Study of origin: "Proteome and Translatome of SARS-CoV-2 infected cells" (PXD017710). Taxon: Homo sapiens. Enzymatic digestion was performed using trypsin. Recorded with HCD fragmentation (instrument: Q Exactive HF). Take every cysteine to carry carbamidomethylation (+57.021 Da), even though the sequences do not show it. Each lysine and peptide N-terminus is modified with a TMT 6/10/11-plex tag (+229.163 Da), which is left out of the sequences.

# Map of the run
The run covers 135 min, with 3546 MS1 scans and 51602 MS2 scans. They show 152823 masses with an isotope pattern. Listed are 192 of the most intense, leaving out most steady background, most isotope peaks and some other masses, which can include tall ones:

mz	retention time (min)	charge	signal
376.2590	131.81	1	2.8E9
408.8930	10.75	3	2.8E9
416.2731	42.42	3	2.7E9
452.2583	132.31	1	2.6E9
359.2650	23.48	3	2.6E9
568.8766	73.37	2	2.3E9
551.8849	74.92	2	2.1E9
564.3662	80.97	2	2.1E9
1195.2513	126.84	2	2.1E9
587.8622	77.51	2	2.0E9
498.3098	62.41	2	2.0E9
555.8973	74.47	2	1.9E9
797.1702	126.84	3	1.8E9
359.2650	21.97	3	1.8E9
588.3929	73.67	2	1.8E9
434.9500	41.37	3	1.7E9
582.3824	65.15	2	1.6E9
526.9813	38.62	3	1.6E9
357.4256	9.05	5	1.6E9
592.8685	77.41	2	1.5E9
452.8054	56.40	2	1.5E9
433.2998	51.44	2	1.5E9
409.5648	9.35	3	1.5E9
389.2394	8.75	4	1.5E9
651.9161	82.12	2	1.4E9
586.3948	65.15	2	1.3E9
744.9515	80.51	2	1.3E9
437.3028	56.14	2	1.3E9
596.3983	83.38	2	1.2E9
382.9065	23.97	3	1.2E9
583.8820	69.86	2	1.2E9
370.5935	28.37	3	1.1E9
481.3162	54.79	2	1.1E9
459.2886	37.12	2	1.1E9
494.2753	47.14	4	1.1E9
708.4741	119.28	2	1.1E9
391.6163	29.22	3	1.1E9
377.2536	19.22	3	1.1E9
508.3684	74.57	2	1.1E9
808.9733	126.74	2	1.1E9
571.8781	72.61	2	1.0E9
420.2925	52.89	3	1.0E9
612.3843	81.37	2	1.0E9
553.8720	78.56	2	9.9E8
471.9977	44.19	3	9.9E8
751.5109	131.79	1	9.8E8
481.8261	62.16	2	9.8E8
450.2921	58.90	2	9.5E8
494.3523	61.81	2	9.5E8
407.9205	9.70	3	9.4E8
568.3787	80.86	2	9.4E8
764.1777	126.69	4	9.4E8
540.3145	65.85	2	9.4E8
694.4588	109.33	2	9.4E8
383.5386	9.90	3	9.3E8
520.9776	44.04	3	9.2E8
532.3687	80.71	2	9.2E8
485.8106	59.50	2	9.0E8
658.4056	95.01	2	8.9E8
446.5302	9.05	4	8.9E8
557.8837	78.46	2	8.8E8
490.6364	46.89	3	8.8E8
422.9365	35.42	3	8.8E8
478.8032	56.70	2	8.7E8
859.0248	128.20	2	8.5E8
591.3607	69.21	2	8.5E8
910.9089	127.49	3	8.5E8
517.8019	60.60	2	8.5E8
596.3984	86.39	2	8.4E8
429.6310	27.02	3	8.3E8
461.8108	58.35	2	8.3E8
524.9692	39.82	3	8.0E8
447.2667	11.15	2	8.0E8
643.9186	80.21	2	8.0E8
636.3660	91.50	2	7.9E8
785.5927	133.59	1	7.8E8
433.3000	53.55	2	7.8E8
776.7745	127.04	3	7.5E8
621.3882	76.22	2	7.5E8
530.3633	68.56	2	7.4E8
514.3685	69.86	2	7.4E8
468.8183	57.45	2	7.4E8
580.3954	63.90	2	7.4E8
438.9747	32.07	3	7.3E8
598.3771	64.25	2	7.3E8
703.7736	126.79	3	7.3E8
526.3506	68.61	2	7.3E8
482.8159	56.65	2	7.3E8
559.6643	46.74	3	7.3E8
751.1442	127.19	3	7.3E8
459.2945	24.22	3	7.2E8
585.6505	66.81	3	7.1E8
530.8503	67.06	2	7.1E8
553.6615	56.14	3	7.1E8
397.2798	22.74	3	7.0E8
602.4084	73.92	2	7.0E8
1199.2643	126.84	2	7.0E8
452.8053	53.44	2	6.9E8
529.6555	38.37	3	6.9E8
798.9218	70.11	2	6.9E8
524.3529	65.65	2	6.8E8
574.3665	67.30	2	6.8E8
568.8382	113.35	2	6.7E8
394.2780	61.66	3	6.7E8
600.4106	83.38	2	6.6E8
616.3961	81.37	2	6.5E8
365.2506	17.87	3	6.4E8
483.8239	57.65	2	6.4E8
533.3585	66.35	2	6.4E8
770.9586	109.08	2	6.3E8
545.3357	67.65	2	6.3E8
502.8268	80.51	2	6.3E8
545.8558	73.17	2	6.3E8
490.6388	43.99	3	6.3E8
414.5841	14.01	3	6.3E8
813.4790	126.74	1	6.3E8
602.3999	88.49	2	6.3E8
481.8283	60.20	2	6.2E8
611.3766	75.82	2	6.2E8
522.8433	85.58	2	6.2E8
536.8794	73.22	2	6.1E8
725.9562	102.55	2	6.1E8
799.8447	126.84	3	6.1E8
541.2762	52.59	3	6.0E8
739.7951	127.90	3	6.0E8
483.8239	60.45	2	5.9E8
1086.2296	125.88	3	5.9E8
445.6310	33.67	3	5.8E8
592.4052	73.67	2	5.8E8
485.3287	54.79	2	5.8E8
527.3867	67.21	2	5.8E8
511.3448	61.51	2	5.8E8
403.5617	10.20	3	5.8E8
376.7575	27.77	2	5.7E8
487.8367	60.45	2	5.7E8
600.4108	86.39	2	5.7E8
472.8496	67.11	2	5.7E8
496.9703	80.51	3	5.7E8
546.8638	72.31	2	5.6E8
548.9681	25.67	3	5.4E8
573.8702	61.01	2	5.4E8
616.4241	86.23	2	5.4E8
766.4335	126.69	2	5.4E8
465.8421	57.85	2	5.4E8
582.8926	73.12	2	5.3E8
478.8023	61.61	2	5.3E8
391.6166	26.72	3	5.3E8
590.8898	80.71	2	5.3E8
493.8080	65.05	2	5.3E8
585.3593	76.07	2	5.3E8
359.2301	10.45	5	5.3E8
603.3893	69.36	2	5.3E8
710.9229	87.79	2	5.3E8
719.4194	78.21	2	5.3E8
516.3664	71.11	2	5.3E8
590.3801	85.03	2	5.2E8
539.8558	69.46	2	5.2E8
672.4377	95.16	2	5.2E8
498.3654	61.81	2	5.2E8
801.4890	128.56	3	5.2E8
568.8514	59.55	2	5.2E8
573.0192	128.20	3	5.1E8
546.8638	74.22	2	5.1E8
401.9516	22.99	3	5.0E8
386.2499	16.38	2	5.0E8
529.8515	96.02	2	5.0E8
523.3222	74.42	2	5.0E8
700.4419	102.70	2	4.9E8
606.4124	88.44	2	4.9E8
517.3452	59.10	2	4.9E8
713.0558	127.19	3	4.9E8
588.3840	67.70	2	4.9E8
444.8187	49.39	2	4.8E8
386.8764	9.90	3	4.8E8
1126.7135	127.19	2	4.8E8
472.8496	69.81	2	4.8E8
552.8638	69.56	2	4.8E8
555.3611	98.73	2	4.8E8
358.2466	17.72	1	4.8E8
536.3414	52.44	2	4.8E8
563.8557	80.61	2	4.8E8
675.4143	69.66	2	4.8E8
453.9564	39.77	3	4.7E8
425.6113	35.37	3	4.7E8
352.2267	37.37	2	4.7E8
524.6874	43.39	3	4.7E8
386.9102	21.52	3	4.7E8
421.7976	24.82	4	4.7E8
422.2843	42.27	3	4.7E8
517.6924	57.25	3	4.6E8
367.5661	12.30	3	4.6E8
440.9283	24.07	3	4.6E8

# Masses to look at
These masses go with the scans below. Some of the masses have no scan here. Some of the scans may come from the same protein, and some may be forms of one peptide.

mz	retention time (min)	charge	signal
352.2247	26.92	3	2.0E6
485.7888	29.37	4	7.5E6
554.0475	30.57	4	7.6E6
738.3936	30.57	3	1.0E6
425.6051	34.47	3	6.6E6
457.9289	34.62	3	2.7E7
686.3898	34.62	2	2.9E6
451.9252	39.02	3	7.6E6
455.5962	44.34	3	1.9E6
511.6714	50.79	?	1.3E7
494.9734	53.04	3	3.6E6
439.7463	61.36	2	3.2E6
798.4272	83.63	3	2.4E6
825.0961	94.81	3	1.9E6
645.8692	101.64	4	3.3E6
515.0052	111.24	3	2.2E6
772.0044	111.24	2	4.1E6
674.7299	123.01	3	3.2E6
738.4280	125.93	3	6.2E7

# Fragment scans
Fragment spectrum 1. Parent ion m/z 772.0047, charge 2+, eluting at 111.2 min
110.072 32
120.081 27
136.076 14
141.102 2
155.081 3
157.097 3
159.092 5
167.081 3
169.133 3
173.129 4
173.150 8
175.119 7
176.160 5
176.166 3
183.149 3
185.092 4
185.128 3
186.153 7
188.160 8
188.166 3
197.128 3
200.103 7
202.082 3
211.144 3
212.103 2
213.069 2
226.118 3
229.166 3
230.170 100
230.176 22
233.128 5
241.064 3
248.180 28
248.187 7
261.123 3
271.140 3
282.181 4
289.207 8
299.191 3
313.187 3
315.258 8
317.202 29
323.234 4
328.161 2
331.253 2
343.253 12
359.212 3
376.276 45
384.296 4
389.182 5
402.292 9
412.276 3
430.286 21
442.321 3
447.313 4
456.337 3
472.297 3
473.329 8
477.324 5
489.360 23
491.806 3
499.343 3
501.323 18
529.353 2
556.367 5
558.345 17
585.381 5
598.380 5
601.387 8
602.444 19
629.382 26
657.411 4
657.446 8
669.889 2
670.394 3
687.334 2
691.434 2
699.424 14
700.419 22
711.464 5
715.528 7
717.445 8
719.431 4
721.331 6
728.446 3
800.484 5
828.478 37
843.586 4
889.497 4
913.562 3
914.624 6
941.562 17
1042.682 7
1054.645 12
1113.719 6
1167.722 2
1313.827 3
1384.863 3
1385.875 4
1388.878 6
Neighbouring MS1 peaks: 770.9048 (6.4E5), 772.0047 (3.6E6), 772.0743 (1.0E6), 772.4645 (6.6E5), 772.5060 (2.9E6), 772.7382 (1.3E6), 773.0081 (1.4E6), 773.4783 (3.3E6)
Candidates:
  SLAGAAQILLK (0.99)
Source protein: Mediator of RNA polymerase II transcription subunit 17 (MED17, Q9NVC6)
Annotated peaks: 376.276 -> y1 +K, 489.360 -> y2 +L, 602.444 -> y3 +L, 715.528 -> y4 +I, 843.586 -> y5 +Q, 914.624 -> y6 +A, 1042.682 -> y8 +GA, 1113.719 -> y9 +A, 317.202 -> b1 +S, 430.286 -> b2 +L, 501.323 -> b3 +A, 558.345 -> b4 +G, 629.382 -> b5 +A, 700.419 -> b6 +A, 828.478 -> b7 +Q, 941.562 -> b8 +I, 1054.645 -> b9 +L, 1167.722 -> b10 +L, 412.276 -> b2-H2O, 289.207 -> a1, 402.292 -> a2, 473.329 -> a3, 601.387 -> a5, 800.484 -> a7, 913.562 -> a8, 200.103 -> int. AGA, 271.140 -> int. AAQ, 313.187 -> int. AQI, 328.161 -> int. GAAQ, 230.170 -> intact tag

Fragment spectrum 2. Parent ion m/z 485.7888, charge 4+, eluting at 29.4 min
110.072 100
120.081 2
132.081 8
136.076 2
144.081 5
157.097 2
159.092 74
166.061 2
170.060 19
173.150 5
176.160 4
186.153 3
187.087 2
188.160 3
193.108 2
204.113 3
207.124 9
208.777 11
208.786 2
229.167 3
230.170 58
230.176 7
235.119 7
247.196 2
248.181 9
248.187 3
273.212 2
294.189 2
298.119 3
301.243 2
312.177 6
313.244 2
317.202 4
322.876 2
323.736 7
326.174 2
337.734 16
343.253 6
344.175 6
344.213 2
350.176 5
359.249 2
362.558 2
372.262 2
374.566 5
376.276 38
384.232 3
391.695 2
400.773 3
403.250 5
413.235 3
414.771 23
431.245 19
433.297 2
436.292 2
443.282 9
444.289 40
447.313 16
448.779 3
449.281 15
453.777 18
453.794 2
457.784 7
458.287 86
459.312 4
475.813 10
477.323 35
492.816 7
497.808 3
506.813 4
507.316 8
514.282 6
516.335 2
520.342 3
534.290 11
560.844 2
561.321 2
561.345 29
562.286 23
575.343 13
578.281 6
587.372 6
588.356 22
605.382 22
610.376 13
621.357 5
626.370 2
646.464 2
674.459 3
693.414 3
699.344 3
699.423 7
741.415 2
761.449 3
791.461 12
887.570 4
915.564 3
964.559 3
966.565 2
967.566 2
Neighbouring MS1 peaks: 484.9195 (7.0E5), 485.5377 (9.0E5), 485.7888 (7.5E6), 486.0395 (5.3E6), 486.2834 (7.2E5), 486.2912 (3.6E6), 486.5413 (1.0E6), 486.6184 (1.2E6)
Candidates:
  SKPGSPHWQTK (0.99)
Source protein: Mediator of RNA polymerase II transcription subunit 17 (MED17, Q9NVC6)
Annotated peaks: 376.276 -> y1 +K, 477.323 -> y2 +T, 605.382 -> y3 +Q, 791.461 -> y4 +W, 317.202 -> b1 +S, 674.459 -> b2 +K, 337.734 -> b2++, 414.771 -> b4++ +PG, 915.564 -> b5 +S, 458.287 -> b5++, 506.813 -> b6++ +P, 575.343 -> b7++ +H, 359.249 -> y1-NH3, 459.312 -> y2-H2O, 587.372 -> y3-H2O, 588.356 -> y3-NH3, 294.189 -> y3-H2O++, 449.281 -> b5-H2O++, 497.808 -> b6-H2O++, 646.464 -> a2, 887.570 -> a5, 207.124 -> int. PH-CO, 235.119 -> int. PH, 110.072 -> imm. H, 159.092 -> imm. W, 230.170 -> intact tag

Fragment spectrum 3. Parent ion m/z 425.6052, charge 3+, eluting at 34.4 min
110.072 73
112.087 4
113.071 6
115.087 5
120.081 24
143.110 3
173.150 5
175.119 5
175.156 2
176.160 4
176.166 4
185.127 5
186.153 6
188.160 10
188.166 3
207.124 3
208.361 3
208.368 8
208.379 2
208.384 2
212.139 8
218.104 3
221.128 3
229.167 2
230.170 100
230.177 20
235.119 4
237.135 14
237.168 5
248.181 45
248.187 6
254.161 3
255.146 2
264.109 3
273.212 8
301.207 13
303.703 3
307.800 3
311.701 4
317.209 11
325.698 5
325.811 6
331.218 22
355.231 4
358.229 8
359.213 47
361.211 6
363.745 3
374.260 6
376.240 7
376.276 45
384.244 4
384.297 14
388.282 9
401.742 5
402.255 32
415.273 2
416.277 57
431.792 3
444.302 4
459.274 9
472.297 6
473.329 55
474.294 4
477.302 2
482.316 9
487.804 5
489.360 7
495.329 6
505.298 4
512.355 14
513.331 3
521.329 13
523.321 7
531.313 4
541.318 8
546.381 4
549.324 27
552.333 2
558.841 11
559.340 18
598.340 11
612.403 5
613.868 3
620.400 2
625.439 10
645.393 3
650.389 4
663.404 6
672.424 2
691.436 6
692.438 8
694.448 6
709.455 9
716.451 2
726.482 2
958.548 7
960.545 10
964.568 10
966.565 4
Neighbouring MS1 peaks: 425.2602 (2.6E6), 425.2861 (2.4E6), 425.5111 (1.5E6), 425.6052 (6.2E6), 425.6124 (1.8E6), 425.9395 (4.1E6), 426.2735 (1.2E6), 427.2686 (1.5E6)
Candidates:
  ATFPRPK (0.95)
Source protein: Pleckstrin homology domain-containing family A member 7 (PLEKHA7, Q6IQ23)
Annotated peaks: 376.276 -> y1 +K, 473.329 -> y2 +P, 237.168 -> y2++, 726.482 -> y4 +PR, 363.745 -> y4++, 487.804 -> y6++ +TF, 301.207 -> b1 +A, 402.255 -> b2 +T, 549.324 -> b3 +F, 401.742 -> b5++ +PR, 612.403 -> y3-NH3, 709.455 -> y4-NH3, 355.231 -> y4-NH3++, 384.244 -> b2-H2O, 531.313 -> b3-H2O, 273.212 -> a1, 374.260 -> a2, 521.329 -> a3, 112.087 -> imm. R-NH3, 120.081 -> imm. F, 230.170 -> intact tag

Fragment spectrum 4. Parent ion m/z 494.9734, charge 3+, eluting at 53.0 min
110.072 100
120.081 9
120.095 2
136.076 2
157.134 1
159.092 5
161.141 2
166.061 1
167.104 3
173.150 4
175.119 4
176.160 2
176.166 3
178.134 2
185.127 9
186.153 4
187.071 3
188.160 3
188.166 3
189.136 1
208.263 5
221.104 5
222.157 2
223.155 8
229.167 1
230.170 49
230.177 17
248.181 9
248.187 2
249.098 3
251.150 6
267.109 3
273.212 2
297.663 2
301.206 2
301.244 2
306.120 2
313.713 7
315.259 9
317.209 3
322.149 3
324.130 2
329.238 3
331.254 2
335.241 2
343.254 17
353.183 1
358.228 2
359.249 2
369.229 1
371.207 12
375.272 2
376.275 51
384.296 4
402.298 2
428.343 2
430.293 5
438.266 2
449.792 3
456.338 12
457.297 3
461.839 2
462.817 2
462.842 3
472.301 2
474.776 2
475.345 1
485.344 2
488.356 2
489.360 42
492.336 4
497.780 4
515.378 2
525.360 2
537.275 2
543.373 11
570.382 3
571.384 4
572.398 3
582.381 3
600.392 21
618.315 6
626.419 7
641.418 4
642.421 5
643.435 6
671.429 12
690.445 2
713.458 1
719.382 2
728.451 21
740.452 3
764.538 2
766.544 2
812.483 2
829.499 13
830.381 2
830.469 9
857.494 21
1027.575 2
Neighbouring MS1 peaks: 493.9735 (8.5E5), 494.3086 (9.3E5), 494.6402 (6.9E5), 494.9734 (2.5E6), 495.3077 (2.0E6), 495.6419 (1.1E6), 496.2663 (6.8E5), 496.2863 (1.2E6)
Candidates:
  LLQADSHIK (0.95)
Source protein: Probable E3 ubiquitin-protein ligase HERC6 (HERC6, Q8IVU3)
Annotated peaks: 376.275 -> y1 +K, 489.360 -> y2 +I, 626.419 -> y3 +H, 313.713 -> y3++, 1027.575 -> y7, 343.254 -> b1 +L, 456.338 -> b2 +L, 857.494 -> b6, 497.780 -> b7++ +H, 359.249 -> y1-NH3, 315.259 -> a1, 428.343 -> a2, 829.499 -> a6, 187.071 -> int. AD, 223.155 -> int. HI-CO, 251.150 -> int. HI, 110.072 -> imm. H, 230.170 -> intact tag

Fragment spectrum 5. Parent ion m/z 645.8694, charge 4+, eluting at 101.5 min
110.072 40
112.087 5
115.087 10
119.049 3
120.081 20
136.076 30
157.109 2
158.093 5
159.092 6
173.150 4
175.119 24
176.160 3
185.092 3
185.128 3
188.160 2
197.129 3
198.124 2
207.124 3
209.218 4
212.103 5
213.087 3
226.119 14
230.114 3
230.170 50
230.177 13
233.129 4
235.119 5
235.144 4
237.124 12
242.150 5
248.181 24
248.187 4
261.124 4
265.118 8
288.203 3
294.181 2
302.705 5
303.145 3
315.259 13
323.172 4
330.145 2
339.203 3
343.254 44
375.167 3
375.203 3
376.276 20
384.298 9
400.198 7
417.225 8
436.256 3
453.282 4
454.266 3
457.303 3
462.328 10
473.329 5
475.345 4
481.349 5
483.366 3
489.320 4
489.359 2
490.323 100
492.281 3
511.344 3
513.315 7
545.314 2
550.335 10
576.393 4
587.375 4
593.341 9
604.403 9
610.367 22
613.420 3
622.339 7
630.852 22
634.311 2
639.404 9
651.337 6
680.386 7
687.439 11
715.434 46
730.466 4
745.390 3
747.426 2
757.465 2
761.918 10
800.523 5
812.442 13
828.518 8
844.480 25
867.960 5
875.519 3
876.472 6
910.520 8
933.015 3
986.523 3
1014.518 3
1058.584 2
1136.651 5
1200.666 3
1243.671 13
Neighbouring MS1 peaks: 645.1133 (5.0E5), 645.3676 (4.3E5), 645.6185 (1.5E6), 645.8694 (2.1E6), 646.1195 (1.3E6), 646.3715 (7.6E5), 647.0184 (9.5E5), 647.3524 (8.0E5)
Candidates:
  LFPQLQTYVPYRPHPPQLR picked at isotope +1 (0.99)
Source protein: Pleckstrin homology domain-containing family A member 7 (PLEKHA7, Q6IQ23)
Annotated peaks: 175.119 -> y1 +R, 288.203 -> y2 +L, 513.315 -> y4 +PQ, 610.367 -> y5 +P, 747.426 -> y6 +H, 844.480 -> y7 +P, 630.852 -> y10++ +PYR, 680.386 -> y11++ +V, 761.918 -> y12++ +Y, 812.442 -> y13++ +T, 876.472 -> y14++ +Q, 933.015 -> y15++ +L, 622.339 -> y15+++, 343.254 -> b1 +L, 490.323 -> b2 +F, 587.375 -> b3 +P, 715.434 -> b4 +Q, 828.518 -> b5 +L, 157.109 -> y1-H2O, 158.093 -> y1-NH3, 593.341 -> y5-NH3, 492.281 -> y8-NH3++, 1243.671 -> y10-NH3, 867.960 -> y14-NH3++, 315.259 -> a1, 462.328 -> a2, 687.439 -> a4, 800.523 -> a5, 197.129 -> int. VP, 198.124 -> int. PQ-CO, 207.124 -> int. PH-CO, 212.103 -> int. QT-H2O, 226.119 -> int. PQ, 230.114 -> int. QT, 233.129 -> int. PY-CO, 235.119 -> int. PH, 237.124 -> int. TY-CO, 242.150 -> int. QL, 261.124 -> int. PY, 265.118 -> int. TY, 323.172 -> int. PPQ, 339.203 -> int. PQL, 417.225 -> int. PYR, 436.256 -> int. PPQL, 651.337 -> int. PYRPH, 110.072 -> imm. H, 112.087 -> imm. R-NH3, 120.081 -> imm. F, 136.076 -> imm. Y, 230.170 -> intact tag

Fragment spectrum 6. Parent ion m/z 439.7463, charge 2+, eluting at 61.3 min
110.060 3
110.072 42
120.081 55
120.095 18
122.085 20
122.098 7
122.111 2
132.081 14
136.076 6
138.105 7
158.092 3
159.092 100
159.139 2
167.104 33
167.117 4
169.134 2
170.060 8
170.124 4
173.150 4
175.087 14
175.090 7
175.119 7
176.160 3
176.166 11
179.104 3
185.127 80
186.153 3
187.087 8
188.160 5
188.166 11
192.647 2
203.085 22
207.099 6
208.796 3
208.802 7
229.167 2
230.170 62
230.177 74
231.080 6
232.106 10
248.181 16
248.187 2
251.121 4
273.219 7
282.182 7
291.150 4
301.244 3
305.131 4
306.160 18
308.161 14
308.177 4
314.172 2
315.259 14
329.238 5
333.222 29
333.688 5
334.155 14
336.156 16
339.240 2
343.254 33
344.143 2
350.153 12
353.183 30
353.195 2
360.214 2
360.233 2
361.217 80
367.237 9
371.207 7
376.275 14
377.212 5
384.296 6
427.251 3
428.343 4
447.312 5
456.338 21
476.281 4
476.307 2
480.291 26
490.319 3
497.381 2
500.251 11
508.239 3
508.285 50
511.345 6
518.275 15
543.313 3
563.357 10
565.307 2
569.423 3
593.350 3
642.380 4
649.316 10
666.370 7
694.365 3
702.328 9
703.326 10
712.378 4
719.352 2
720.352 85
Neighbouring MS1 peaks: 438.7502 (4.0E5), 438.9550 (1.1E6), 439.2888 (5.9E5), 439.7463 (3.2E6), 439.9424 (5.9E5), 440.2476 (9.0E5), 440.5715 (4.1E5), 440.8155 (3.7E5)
Candidates: unknown

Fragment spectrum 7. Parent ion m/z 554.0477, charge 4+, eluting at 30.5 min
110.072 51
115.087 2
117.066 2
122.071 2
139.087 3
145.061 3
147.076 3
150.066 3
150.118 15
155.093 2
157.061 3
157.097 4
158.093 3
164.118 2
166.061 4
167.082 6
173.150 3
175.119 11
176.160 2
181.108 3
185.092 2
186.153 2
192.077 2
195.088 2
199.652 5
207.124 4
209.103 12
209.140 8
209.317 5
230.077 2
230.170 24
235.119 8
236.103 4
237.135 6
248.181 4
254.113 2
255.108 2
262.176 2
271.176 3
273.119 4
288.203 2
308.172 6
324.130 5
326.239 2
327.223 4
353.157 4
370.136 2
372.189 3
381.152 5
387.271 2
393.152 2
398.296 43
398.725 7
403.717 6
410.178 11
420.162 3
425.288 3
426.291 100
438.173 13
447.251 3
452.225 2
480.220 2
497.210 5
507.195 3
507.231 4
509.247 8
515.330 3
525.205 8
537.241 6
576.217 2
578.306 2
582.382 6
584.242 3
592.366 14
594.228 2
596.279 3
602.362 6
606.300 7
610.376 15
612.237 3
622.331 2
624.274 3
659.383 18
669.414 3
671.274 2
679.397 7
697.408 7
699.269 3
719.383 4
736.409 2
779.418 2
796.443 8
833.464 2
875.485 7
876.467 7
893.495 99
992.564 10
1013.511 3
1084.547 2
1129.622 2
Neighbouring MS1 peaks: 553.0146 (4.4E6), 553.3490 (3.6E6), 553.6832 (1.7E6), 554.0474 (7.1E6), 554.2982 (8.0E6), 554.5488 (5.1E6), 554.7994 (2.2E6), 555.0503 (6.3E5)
Candidates:
  PVPSSSGGDAHVPHGSQVIR (0.99)
Source protein: Presequence protease, mitochondrial (PITRM1, Q5JRX3)
Annotated peaks: 175.119 -> y1 +R, 288.203 -> y2 +I, 387.271 -> y3 +V, 515.330 -> y4 +Q, 602.362 -> y5 +S, 659.383 -> y6 +G, 796.443 -> y7 +H, 398.725 -> y7++, 893.495 -> y8 +P, 447.251 -> y8++, 992.564 -> y9 +V, 1129.622 -> y10 +H, 327.223 -> b1 +P, 426.291 -> b2 +V, 610.376 -> b4 +PS, 697.408 -> b5 +S, 1013.511 -> b9, 1084.547 -> b10 +A, 158.093 -> y1-NH3, 271.176 -> y2-NH3, 779.418 -> y7-NH3, 875.485 -> y8-H2O, 876.467 -> y8-NH3, 592.366 -> b4-H2O, 679.397 -> b5-H2O, 398.296 -> a2, 582.382 -> a4, 669.414 -> a5, 117.066 -> int. SG-CO, 145.061 -> int. SG, 157.097 -> int. PS-CO, 167.082 -> int. PS-H2O, 181.108 -> int. AH-CO, 185.092 -> int. PS, 195.088 -> int. HG, 207.124 -> int. PH-CO, 209.103 -> int. AH, 209.140 -> int. HV-CO, 230.077 -> int. GGD, 235.119 -> int. PH, 237.135 -> int. HV, 255.108 -> int. GSQ-H2O, 273.119 -> int. GSQ, 308.172 -> int. AHV, 324.130 -> int. DAH, 372.189 -> int. GSQV, 381.152 -> int. GDAH, 410.178 -> int. HGSQ, 507.231 -> int. PHGSQ, 606.300 -> int. PHGSQV, 110.072 -> imm. H, 230.170 -> intact tag

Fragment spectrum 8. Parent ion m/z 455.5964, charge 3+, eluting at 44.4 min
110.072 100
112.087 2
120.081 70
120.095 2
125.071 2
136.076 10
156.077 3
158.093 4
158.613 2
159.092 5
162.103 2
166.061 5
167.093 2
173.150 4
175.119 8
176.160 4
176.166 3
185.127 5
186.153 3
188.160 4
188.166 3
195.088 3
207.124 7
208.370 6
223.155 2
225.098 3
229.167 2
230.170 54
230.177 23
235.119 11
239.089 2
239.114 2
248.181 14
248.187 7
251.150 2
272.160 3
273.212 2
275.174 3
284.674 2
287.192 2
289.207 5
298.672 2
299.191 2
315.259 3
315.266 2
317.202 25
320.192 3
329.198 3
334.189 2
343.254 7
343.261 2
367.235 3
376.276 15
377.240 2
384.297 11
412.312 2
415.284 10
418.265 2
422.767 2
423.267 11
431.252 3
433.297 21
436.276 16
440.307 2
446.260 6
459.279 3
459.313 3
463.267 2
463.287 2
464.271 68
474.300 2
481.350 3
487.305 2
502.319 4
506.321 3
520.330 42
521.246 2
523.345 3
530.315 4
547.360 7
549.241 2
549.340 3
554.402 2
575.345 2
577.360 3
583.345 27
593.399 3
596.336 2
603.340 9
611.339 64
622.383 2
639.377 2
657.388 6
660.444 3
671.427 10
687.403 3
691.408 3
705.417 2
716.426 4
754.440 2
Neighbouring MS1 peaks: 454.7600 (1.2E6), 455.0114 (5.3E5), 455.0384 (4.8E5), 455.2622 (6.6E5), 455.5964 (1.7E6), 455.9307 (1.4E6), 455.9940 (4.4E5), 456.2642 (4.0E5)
Candidates:
  SFFPHSGK (0.99)
Source protein: Uncharacterized protein C8orf76 (C8orf76, Q96K31) (or a close relative)
Annotated peaks: 376.276 -> y1 +K, 433.297 -> y2 +G, 520.330 -> y3 +S, 657.388 -> y4 +H, 329.198 -> y4++, 754.440 -> y5 +P, 317.202 -> b1 +S, 464.271 -> b2 +F, 611.339 -> b3 +F, 415.284 -> y2-H2O, 502.319 -> y3-H2O, 639.377 -> y4-H2O, 320.192 -> y4-H2O++, 446.260 -> b2-H2O, 289.207 -> a1, 436.276 -> a2, 583.345 -> a3, 207.124 -> int. PH-CO, 225.098 -> int. HS, 235.119 -> int. PH, 110.072 -> imm. H, 120.081 -> imm. F, 230.170 -> intact tag

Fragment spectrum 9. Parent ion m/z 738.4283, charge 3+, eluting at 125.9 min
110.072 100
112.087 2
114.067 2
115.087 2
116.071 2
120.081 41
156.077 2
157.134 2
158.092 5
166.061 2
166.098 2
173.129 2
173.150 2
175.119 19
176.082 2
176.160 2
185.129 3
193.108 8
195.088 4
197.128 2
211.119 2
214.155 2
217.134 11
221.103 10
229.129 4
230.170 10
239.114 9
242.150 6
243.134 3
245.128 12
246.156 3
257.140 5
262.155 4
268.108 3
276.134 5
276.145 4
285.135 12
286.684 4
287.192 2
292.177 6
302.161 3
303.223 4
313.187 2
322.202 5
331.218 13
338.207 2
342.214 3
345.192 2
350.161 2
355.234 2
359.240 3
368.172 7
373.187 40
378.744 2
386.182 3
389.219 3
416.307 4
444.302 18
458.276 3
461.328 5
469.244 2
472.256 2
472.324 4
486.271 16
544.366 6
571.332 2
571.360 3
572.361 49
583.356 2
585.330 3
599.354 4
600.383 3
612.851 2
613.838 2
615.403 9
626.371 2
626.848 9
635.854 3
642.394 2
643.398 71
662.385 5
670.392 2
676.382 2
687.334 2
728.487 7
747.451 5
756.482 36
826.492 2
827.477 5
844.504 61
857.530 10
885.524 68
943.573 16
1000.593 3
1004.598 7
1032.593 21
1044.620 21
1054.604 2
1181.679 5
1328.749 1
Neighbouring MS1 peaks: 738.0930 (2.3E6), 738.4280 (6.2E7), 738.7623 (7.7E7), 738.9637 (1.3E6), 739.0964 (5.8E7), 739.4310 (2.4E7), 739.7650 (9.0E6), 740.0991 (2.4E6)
Candidates:
  TLQALEFHTVPFQLLAR (0.99)
Source protein: Galectin-3-binding protein (LGALS3BP, Q08380)
Annotated peaks: 175.119 -> y1 +R, 246.156 -> y2 +A, 359.240 -> y3 +L, 472.324 -> y4 +L, 600.383 -> y5 +Q, 747.451 -> y6 +F, 844.504 -> y7 +P, 943.573 -> y8 +V, 1044.620 -> y9 +T, 1181.679 -> y10 +H, 1328.749 -> y11 +F, 331.218 -> b1 +T, 444.302 -> b2 +L, 572.361 -> b3 +Q, 643.398 -> b4 +A, 756.482 -> b5 +L, 885.524 -> b6 +E, 1032.593 -> b7 +F, 585.330 -> b8++ +H, 635.854 -> b9++ +T, 158.092 -> y1-NH3, 229.129 -> y2-NH3, 342.214 -> y3-NH3, 583.356 -> y5-NH3, 827.477 -> y7-NH3, 626.371 -> b4-NH3, 626.848 -> b9-H2O++, 676.382 -> b10-H2O++, 303.223 -> a1, 416.307 -> a2, 544.366 -> a3, 615.403 -> a4, 728.487 -> a5, 857.530 -> a6, 1004.598 -> a7, 157.134 -> int. AL-CO, 185.129 -> int. AL, 197.128 -> int. VP, 211.119 -> int. HT-CO, 214.155 -> int. LQ-CO, 217.134 -> int. PF-CO, 221.103 -> int. HT-H2O, 239.114 -> int. HT, 242.150 -> int. LQ, 243.134 -> int. LE, 245.128 -> int. PF, 257.140 -> int. FH-CO, 276.134 -> int. FQ, 285.135 -> int. FH, 313.187 -> int. LQA, 355.234 -> int. QLL, 368.172 -> int. FHT-H2O, 373.187 -> int. PFQ, 386.182 -> int. FHT, 389.219 -> int. FQL, 472.256 -> int. VPFQ, 486.271 -> int. PFQL, 599.354 -> int. PFQLL, 670.392 -> int. PFQLLA, 110.072 -> imm. H, 112.087 -> imm. R-NH3, 120.081 -> imm. F, 230.170 -> intact tag

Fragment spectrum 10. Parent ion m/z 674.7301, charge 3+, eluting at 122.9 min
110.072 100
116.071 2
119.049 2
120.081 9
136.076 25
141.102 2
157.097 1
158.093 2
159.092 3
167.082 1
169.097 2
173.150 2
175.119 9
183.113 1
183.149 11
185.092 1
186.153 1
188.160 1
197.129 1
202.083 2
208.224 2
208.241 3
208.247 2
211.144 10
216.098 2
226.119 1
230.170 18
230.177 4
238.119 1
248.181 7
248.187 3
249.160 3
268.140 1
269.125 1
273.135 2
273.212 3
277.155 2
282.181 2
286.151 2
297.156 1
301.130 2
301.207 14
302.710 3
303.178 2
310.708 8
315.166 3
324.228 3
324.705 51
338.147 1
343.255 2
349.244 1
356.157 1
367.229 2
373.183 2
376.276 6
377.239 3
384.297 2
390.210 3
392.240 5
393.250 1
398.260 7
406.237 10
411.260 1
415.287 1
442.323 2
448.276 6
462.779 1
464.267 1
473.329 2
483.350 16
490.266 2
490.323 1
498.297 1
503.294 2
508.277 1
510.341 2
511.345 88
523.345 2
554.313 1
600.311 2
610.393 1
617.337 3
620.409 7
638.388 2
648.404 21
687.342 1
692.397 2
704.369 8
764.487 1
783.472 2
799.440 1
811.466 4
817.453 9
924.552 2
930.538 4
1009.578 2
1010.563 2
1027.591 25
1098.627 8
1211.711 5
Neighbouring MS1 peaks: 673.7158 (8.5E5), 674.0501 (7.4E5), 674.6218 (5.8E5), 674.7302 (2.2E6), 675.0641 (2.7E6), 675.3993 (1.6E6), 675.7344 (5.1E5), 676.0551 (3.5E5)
Candidates:
  APLHYLAPLLSNLSQR (0.99)
Source protein: Protein HGH1 homolog (HGH1, Q9BTY7)
Annotated peaks: 175.119 -> y1 +R, 303.178 -> y2 +Q, 390.210 -> y3 +S, 503.294 -> y4 +L, 617.337 -> y5 +N, 704.369 -> y6 +S, 817.453 -> y7 +L, 930.538 -> y8 +L, 1027.591 -> y9 +P, 1098.627 -> y10 +A, 1211.711 -> y11 +L, 301.207 -> b1 +A, 398.260 -> b2 +P, 511.345 -> b3 +L, 648.404 -> b4 +H, 324.705 -> b4++, 811.466 -> b5 +Y, 406.237 -> b5++, 924.552 -> b6 +L, 462.779 -> b6++, 498.297 -> b7++ +A, 158.093 -> y1-NH3, 286.151 -> y2-NH3, 373.183 -> y3-NH3, 600.311 -> y5-NH3, 687.342 -> y6-NH3, 799.440 -> y7-H2O, 1009.578 -> y9-H2O, 1010.563 -> y9-NH3, 273.212 -> a1, 483.350 -> a3, 620.409 -> a4, 783.472 -> a5, 141.102 -> int. AP-CO, 169.097 -> int. AP, 183.149 -> int. PL-CO, 202.083 -> int. SN, 211.144 -> int. PL, 216.098 -> int. SQ, 249.160 -> int. YL-CO, 273.135 -> int. HY-CO, 277.155 -> int. YL, 282.181 -> int. LAP, 297.156 -> int. LSN-H2O, 301.130 -> int. HY, 315.166 -> int. LSN, 324.228 -> int. PLL, 411.260 -> int. PLLS, 638.388 -> int. PLLSNL, 110.072 -> imm. H, 136.076 -> imm. Y, 230.170 -> intact tag

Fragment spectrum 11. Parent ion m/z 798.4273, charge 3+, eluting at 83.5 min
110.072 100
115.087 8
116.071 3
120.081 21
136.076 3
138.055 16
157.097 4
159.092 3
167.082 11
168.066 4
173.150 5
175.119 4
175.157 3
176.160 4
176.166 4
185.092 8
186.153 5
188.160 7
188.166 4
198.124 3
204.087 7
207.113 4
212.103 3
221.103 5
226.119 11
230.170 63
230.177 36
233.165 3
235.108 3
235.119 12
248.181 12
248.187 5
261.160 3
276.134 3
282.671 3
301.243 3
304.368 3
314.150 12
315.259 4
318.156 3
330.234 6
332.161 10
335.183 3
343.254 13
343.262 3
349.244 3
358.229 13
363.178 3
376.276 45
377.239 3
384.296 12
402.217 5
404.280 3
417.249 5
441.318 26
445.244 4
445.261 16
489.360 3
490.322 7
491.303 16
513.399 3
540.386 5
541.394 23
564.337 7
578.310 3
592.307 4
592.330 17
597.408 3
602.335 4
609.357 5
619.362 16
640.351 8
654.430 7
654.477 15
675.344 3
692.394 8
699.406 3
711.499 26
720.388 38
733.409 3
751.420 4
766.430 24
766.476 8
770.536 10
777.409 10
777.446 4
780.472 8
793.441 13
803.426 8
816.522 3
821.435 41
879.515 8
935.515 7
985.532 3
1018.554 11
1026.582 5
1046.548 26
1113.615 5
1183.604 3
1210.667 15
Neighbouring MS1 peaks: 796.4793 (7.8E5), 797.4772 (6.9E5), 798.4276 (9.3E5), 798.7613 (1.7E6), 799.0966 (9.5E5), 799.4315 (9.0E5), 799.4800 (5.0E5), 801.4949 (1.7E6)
Candidates:
  QSFQTPQHPSFLFQDK (0.99)
Source protein: Galectin-3-binding protein (LGALS3BP, Q08380)
Annotated peaks: 376.276 -> y1 +K, 491.303 -> y2 +D, 619.362 -> y3 +Q, 766.430 -> y4 +F, 879.515 -> y5 +L, 1026.582 -> y6 +F, 1113.615 -> y7 +S, 1210.667 -> y8 +P, 358.229 -> b1 +Q, 445.261 -> b2 +S, 592.330 -> b3 +F, 720.388 -> b4 +Q, 821.435 -> b5 +T, 1046.548 -> b7 +PQ, 1183.604 -> b8 +H, 592.307 -> b8++, 602.335 -> y3-NH3, 803.426 -> b5-H2O, 675.344 -> b10-H2O++, 330.234 -> a1, 564.337 -> a3, 692.394 -> a4, 793.441 -> a5, 1018.554 -> a7, 157.097 -> int. PS-CO, 167.082 -> int. PS-H2O, 185.092 -> int. PS, 198.124 -> int. PQ-CO, 207.113 -> int. SF-CO, 226.119 -> int. PQ, 233.165 -> int. FL-CO, 235.108 -> int. SF, 235.119 -> int. HP, 261.160 -> int. FL, 276.134 -> int. FQ, 314.150 -> int. PSF-H2O, 332.161 -> int. PSF, 363.178 -> int. PQH, 445.244 -> int. PSFL, 110.072 -> imm. H, 120.081 -> imm. F, 230.170 -> intact tag

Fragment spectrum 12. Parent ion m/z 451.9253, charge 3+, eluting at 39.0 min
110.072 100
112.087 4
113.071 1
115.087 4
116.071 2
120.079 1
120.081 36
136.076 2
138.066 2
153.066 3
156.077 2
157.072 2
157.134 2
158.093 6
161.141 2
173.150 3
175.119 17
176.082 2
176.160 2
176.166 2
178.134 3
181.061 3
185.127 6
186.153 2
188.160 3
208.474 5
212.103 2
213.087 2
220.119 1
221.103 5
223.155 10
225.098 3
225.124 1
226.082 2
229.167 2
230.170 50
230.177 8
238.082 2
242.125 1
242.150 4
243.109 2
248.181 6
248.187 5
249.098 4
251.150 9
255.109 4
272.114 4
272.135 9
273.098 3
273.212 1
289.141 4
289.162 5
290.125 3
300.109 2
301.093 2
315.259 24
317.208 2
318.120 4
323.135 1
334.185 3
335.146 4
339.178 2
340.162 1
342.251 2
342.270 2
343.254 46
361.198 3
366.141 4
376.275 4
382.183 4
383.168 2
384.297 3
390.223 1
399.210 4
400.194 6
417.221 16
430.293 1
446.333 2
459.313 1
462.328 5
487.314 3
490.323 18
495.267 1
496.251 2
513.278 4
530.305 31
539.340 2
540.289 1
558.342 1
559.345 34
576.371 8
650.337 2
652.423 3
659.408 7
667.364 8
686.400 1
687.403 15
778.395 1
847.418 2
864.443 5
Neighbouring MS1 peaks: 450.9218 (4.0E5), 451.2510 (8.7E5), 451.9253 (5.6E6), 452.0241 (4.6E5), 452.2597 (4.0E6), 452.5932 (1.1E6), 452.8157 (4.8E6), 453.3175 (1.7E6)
Candidates:
  IFS(-h2o)QHLQNR (0.90)
Source protein: Presequence protease, mitochondrial (PITRM1, Q5JRX3)
Annotated peaks: 175.119 -> y1 +R, 289.162 -> y2 +N, 417.221 -> y3 +Q, 530.305 -> y4 +L, 667.364 -> y5 +H, 334.185 -> y5++, 864.443 -> y7 +S(-h2o)Q, 343.254 -> b1 +I, 490.323 -> b2 +F, 559.345 -> b3 +S(-h2o), 687.403 -> b4 +Q, 158.093 -> y1-NH3, 272.135 -> y2-NH3, 399.210 -> y3-H2O, 400.194 -> y3-NH3, 513.278 -> y4-NH3, 650.337 -> y5-NH3, 778.395 -> y6-NH3, 847.418 -> y7-NH3, 315.259 -> a1, 462.328 -> a2, 659.408 -> a4, 223.155 -> int. HL-CO, 242.150 -> int. LQ, 243.109 -> int. QN, 251.150 -> int. HL, 335.146 -> int. S(-h2o)QH, 110.072 -> imm. H, 112.087 -> imm. R-NH3, 120.081 -> imm. F, 230.170 -> intact tag

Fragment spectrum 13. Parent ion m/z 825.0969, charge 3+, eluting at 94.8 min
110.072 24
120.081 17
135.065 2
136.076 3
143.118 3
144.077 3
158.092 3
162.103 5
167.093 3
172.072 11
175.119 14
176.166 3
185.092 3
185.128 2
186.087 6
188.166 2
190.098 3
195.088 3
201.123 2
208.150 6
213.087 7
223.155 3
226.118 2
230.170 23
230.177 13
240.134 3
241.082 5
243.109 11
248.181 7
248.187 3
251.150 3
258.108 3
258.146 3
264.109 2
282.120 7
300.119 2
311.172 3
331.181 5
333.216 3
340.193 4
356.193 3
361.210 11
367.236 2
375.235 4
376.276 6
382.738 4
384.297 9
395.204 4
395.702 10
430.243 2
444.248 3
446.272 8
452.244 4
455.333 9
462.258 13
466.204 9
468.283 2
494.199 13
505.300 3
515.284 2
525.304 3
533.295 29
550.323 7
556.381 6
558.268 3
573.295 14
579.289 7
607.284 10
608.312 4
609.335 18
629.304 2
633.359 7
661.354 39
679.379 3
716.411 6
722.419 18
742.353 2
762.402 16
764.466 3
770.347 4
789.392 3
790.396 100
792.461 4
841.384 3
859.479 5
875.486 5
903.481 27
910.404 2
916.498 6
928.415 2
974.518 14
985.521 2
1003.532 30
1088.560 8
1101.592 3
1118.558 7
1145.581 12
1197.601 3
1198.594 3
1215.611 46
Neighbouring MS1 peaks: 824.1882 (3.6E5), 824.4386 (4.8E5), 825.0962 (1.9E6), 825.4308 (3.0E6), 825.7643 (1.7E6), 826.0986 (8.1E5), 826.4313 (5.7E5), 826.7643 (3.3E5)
Candidates:
  MTAQELANGIPDSGHLYASIR (0.99)
Source protein: Presequence protease, mitochondrial (PITRM1, Q5JRX3)
Annotated peaks: 175.119 -> y1 +R, 375.235 -> y3 +SI, 446.272 -> y4 +A, 609.335 -> y5 +Y, 722.419 -> y6 +L, 859.479 -> y7 +H, 430.243 -> y7++, 916.498 -> y8 +G, 1003.532 -> y9 +S, 1118.558 -> y10 +D, 1215.611 -> y11 +P, 608.312 -> y11++, 361.210 -> b1 +M, 462.258 -> b2 +T, 533.295 -> b3 +A, 661.354 -> b4 +Q, 790.396 -> b5 +E, 903.481 -> b6 +L, 974.518 -> b7 +A, 1088.560 -> b8 +N, 1145.581 -> b9 +G, 158.092 -> y1-NH3, 985.521 -> y9-H2O, 1197.601 -> y11-H2O, 1198.594 -> y11-NH3, 444.248 -> b2-H2O, 515.284 -> b3-H2O, 333.216 -> a1, 505.300 -> a3, 633.359 -> a4, 762.402 -> a5, 875.486 -> a6, 144.077 -> int. NG-CO, 167.093 -> int. GH-CO, 172.072 -> int. NG, 185.092 -> int. PD-CO, 185.128 -> int. LA, 186.087 -> int. AN, 195.088 -> int. GH, 201.123 -> int. SI, 213.087 -> int. PD, 223.155 -> int. HL-CO, 243.109 -> int. ANG, 251.150 -> int. HL, 258.108 -> int. QE, 264.109 -> int. SGH-H2O, 282.120 -> int. SGH, 300.119 -> int. PDS, 356.193 -> int. LANG, 395.204 -> int. SGHL, 494.199 -> int. PDSGH, 607.284 -> int. PDSGHL, 110.072 -> imm. H, 136.076 -> imm. Y, 230.170 -> intact tag

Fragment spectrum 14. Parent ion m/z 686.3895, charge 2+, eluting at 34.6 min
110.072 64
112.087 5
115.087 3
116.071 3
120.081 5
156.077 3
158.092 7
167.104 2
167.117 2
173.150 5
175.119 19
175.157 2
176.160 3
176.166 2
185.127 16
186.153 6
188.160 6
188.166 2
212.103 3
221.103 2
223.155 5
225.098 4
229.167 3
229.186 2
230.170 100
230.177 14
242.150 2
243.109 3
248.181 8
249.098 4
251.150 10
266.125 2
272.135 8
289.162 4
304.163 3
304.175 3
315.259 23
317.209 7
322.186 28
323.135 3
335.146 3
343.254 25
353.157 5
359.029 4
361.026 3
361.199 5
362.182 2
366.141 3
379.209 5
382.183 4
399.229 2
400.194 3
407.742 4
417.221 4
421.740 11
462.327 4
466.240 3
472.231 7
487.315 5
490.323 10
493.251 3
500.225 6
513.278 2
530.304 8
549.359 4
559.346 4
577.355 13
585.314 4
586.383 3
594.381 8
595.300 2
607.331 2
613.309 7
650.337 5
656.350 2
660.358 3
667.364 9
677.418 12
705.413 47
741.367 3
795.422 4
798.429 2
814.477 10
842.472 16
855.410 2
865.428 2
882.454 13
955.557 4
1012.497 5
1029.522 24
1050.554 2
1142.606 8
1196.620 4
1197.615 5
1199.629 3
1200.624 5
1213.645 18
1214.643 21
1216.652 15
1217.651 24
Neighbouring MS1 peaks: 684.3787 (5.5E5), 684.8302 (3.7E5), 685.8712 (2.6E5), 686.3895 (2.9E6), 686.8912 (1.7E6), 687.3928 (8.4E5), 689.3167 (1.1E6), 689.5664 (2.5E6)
Against scan 12, this peptide measures about 18.01 Da heavier. The peaks in common include scan 12's b1, b2, y1, y2, y3, y4 and y5. Moved by the same mass: scan 12's b3 to 577.355, b4 to 705.413, y7 to 882.454.
Candidates:
  IFSQHLQNR (0.99)
Source protein: Presequence protease, mitochondrial (PITRM1, Q5JRX3)
Annotated peaks: 175.119 -> y1 +R, 289.162 -> y2 +N, 417.221 -> y3 +Q, 530.304 -> y4 +L, 667.364 -> y5 +H, 795.422 -> y6 +Q, 882.454 -> y7 +S, 1029.522 -> y8 +F, 343.254 -> b1 +I, 490.323 -> b2 +F, 577.355 -> b3 +S, 705.413 -> b4 +Q, 842.472 -> b5 +H, 421.740 -> b5++, 955.557 -> b6 +L, 158.092 -> y1-NH3, 272.135 -> y2-NH3, 400.194 -> y3-NH3, 513.278 -> y4-NH3, 650.337 -> y5-NH3, 865.428 -> y7-NH3, 1012.497 -> y8-NH3, 559.346 -> b3-H2O, 315.259 -> a1, 462.327 -> a2, 549.359 -> a3, 677.418 -> a4, 814.477 -> a5, 223.155 -> int. HL-CO, 242.150 -> int. LQ, 243.109 -> int. QN, 251.150 -> int. HL, 266.125 -> int. QH, 335.146 -> int. SQH-H2O, 353.157 -> int. SQH, 379.209 -> int. QHL, 466.240 -> int. SQHL, 493.251 -> int. HLQN, 500.225 -> int. FSQH, 110.072 -> imm. H, 112.087 -> imm. R-NH3, 120.081 -> imm. F, 230.170 -> intact tag

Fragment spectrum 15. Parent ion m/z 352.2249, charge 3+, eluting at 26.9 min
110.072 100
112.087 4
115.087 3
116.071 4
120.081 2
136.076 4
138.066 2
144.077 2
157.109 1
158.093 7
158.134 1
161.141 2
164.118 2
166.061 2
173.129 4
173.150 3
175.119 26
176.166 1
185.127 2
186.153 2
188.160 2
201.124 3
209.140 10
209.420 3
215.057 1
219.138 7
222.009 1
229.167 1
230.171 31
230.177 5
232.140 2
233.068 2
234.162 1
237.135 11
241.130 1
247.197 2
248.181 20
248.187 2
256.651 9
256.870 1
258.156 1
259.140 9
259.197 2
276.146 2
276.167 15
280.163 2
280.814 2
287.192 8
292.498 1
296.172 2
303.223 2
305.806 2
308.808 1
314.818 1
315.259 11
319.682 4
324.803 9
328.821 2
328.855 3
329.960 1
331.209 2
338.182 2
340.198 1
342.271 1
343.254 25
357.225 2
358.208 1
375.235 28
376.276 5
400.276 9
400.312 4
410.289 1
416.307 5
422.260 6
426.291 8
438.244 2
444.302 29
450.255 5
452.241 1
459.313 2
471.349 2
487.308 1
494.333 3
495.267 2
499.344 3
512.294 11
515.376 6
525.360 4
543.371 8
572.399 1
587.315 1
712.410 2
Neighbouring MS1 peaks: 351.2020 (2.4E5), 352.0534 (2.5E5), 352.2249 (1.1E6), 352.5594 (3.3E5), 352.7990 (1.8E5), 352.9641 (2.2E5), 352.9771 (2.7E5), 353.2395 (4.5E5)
Candidates:
  ITVHVTR (0.99)
Source protein: Potassium channel subfamily K member 1 (KCNK1, O00180)
Annotated peaks: 175.119 -> y1 +R, 276.167 -> y2 +T, 375.235 -> y3 +V, 512.294 -> y4 +H, 256.651 -> y4++, 712.410 -> y6 +TV, 343.254 -> b1 +I, 444.302 -> b2 +T, 543.371 -> b3 +V, 157.109 -> y1-H2O, 158.093 -> y1-NH3, 258.156 -> y2-H2O, 259.140 -> y2-NH3, 357.225 -> y3-H2O, 358.208 -> y3-NH3, 495.267 -> y4-NH3, 426.291 -> b2-H2O, 525.360 -> b3-H2O, 315.259 -> a1, 416.307 -> a2, 515.376 -> a3, 173.129 -> int. TV-CO, 201.124 -> int. TV, 209.140 -> int. VH-CO, 237.135 -> int. VH, 338.182 -> int. TVH, 110.072 -> imm. H, 112.087 -> imm. R-NH3, 230.171 -> intact tag

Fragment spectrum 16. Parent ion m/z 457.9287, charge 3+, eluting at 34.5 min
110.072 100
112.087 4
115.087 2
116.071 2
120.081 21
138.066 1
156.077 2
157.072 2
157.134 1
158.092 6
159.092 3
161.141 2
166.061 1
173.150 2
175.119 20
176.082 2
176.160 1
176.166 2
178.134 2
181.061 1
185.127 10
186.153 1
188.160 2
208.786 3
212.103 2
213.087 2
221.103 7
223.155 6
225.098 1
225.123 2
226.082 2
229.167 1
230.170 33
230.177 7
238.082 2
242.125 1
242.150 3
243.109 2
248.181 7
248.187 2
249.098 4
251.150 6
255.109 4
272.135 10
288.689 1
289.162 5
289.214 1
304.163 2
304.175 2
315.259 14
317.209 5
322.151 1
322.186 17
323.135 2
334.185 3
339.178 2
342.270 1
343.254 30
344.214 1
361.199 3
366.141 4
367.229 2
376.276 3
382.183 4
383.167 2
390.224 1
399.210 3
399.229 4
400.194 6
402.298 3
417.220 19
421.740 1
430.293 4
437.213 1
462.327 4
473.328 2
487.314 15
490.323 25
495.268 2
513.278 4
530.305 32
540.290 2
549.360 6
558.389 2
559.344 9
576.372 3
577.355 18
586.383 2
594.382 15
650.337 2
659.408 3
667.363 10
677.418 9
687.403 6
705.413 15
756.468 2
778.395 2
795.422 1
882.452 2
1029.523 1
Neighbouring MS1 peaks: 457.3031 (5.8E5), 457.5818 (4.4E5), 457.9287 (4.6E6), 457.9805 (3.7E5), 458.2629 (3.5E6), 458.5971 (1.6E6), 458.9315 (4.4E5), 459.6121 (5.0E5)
The same neutral mass as scan 14, at another charge and at about the same time. The peaks in common include scan 14's y1, y2, y3, y4, y5, y6, y7 and y8.
Candidates:
  IFSQHLQNR (0.99)
Source protein: Presequence protease, mitochondrial (PITRM1, Q5JRX3)
Annotated peaks: 175.119 -> y1 +R, 289.162 -> y2 +N, 417.220 -> y3 +Q, 530.305 -> y4 +L, 667.363 -> y5 +H, 334.185 -> y5++, 795.422 -> y6 +Q, 882.452 -> y7 +S, 1029.523 -> y8 +F, 343.254 -> b1 +I, 490.323 -> b2 +F, 577.355 -> b3 +S, 705.413 -> b4 +Q, 421.740 -> b5++ +H, 158.092 -> y1-NH3, 272.135 -> y2-NH3, 399.210 -> y3-H2O, 400.194 -> y3-NH3, 513.278 -> y4-NH3, 650.337 -> y5-NH3, 778.395 -> y6-NH3, 559.344 -> b3-H2O, 687.403 -> b4-H2O, 315.259 -> a1, 462.327 -> a2, 549.360 -> a3, 677.418 -> a4, 223.155 -> int. HL-CO, 242.150 -> int. LQ, 243.109 -> int. QN, 251.150 -> int. HL, 110.072 -> imm. H, 112.087 -> imm. R-NH3, 120.081 -> imm. F, 230.170 -> intact tag

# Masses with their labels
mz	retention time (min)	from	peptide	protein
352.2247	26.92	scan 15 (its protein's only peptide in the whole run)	ITVHVTR	KCNK1 (rests on one peptide)
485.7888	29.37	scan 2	SKPGSPHWQTK	MED17
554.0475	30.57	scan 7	PVPSSSGGDAHVPHGSQVIR	PITRM1
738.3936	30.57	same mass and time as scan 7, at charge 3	PVPSSSGGDAHVPHGSQVIR	PITRM1
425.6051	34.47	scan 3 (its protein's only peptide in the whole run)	ATFPRPK	PLEKHA7 (rests on one peptide)
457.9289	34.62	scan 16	IFSQHLQNR	PITRM1
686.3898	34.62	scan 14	IFSQHLQNR	PITRM1
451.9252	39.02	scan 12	IFS(-h2o)QHLQNR	PITRM1
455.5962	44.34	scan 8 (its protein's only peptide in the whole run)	SFFPHSGK	C8orf76 (or a close relative) (rests on one peptide)
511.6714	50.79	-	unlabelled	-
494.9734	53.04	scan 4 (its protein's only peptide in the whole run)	LLQADSHIK	HERC6 (rests on one peptide)
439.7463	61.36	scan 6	unlabelled	-
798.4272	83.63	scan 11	QSFQTPQHPSFLFQDK	LGALS3BP
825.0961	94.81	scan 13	MTAQELANGIPDSGHLYASIR	PITRM1
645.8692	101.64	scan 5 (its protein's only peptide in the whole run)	LFPQLQTYVPYRPHPPQLR picked at isotope +1	PLEKHA7 (rests on one peptide)
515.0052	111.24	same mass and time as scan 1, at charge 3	SLAGAAQILLK	MED17
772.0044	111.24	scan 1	SLAGAAQILLK	MED17
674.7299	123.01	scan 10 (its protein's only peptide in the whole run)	APLHYLAPLLSNLSQR	HGH1 (rests on one peptide)
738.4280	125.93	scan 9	TLQALEFHTVPFQLLAR	LGALS3BP

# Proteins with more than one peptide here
- Scans 1 and 2: 2 peptides of Mediator of RNA polymerase II transcription subunit 17 (MED17, Q9NVC6). These scans cover residues 152-162 and 284-294 of its 651 residues.
- Scans 3 and 5: 2 peptides of Pleckstrin homology domain-containing family A member 7 (PLEKHA7, Q6IQ23). These scans cover residues 881-899 and 1049-1055 of its 1121 residues.
- Scans 7, 12, 13, 14 and 16: 3 peptides of Presequence protease, mitochondrial (PITRM1, Q5JRX3). These scans cover residues 216-224, 705-725 and 821-840 of its 1037 residues.
- Scans 9 and 11: 2 peptides of Galectin-3-binding protein (LGALS3BP, Q08380). These scans cover residues 377-393 and 459-474 of its 585 residues.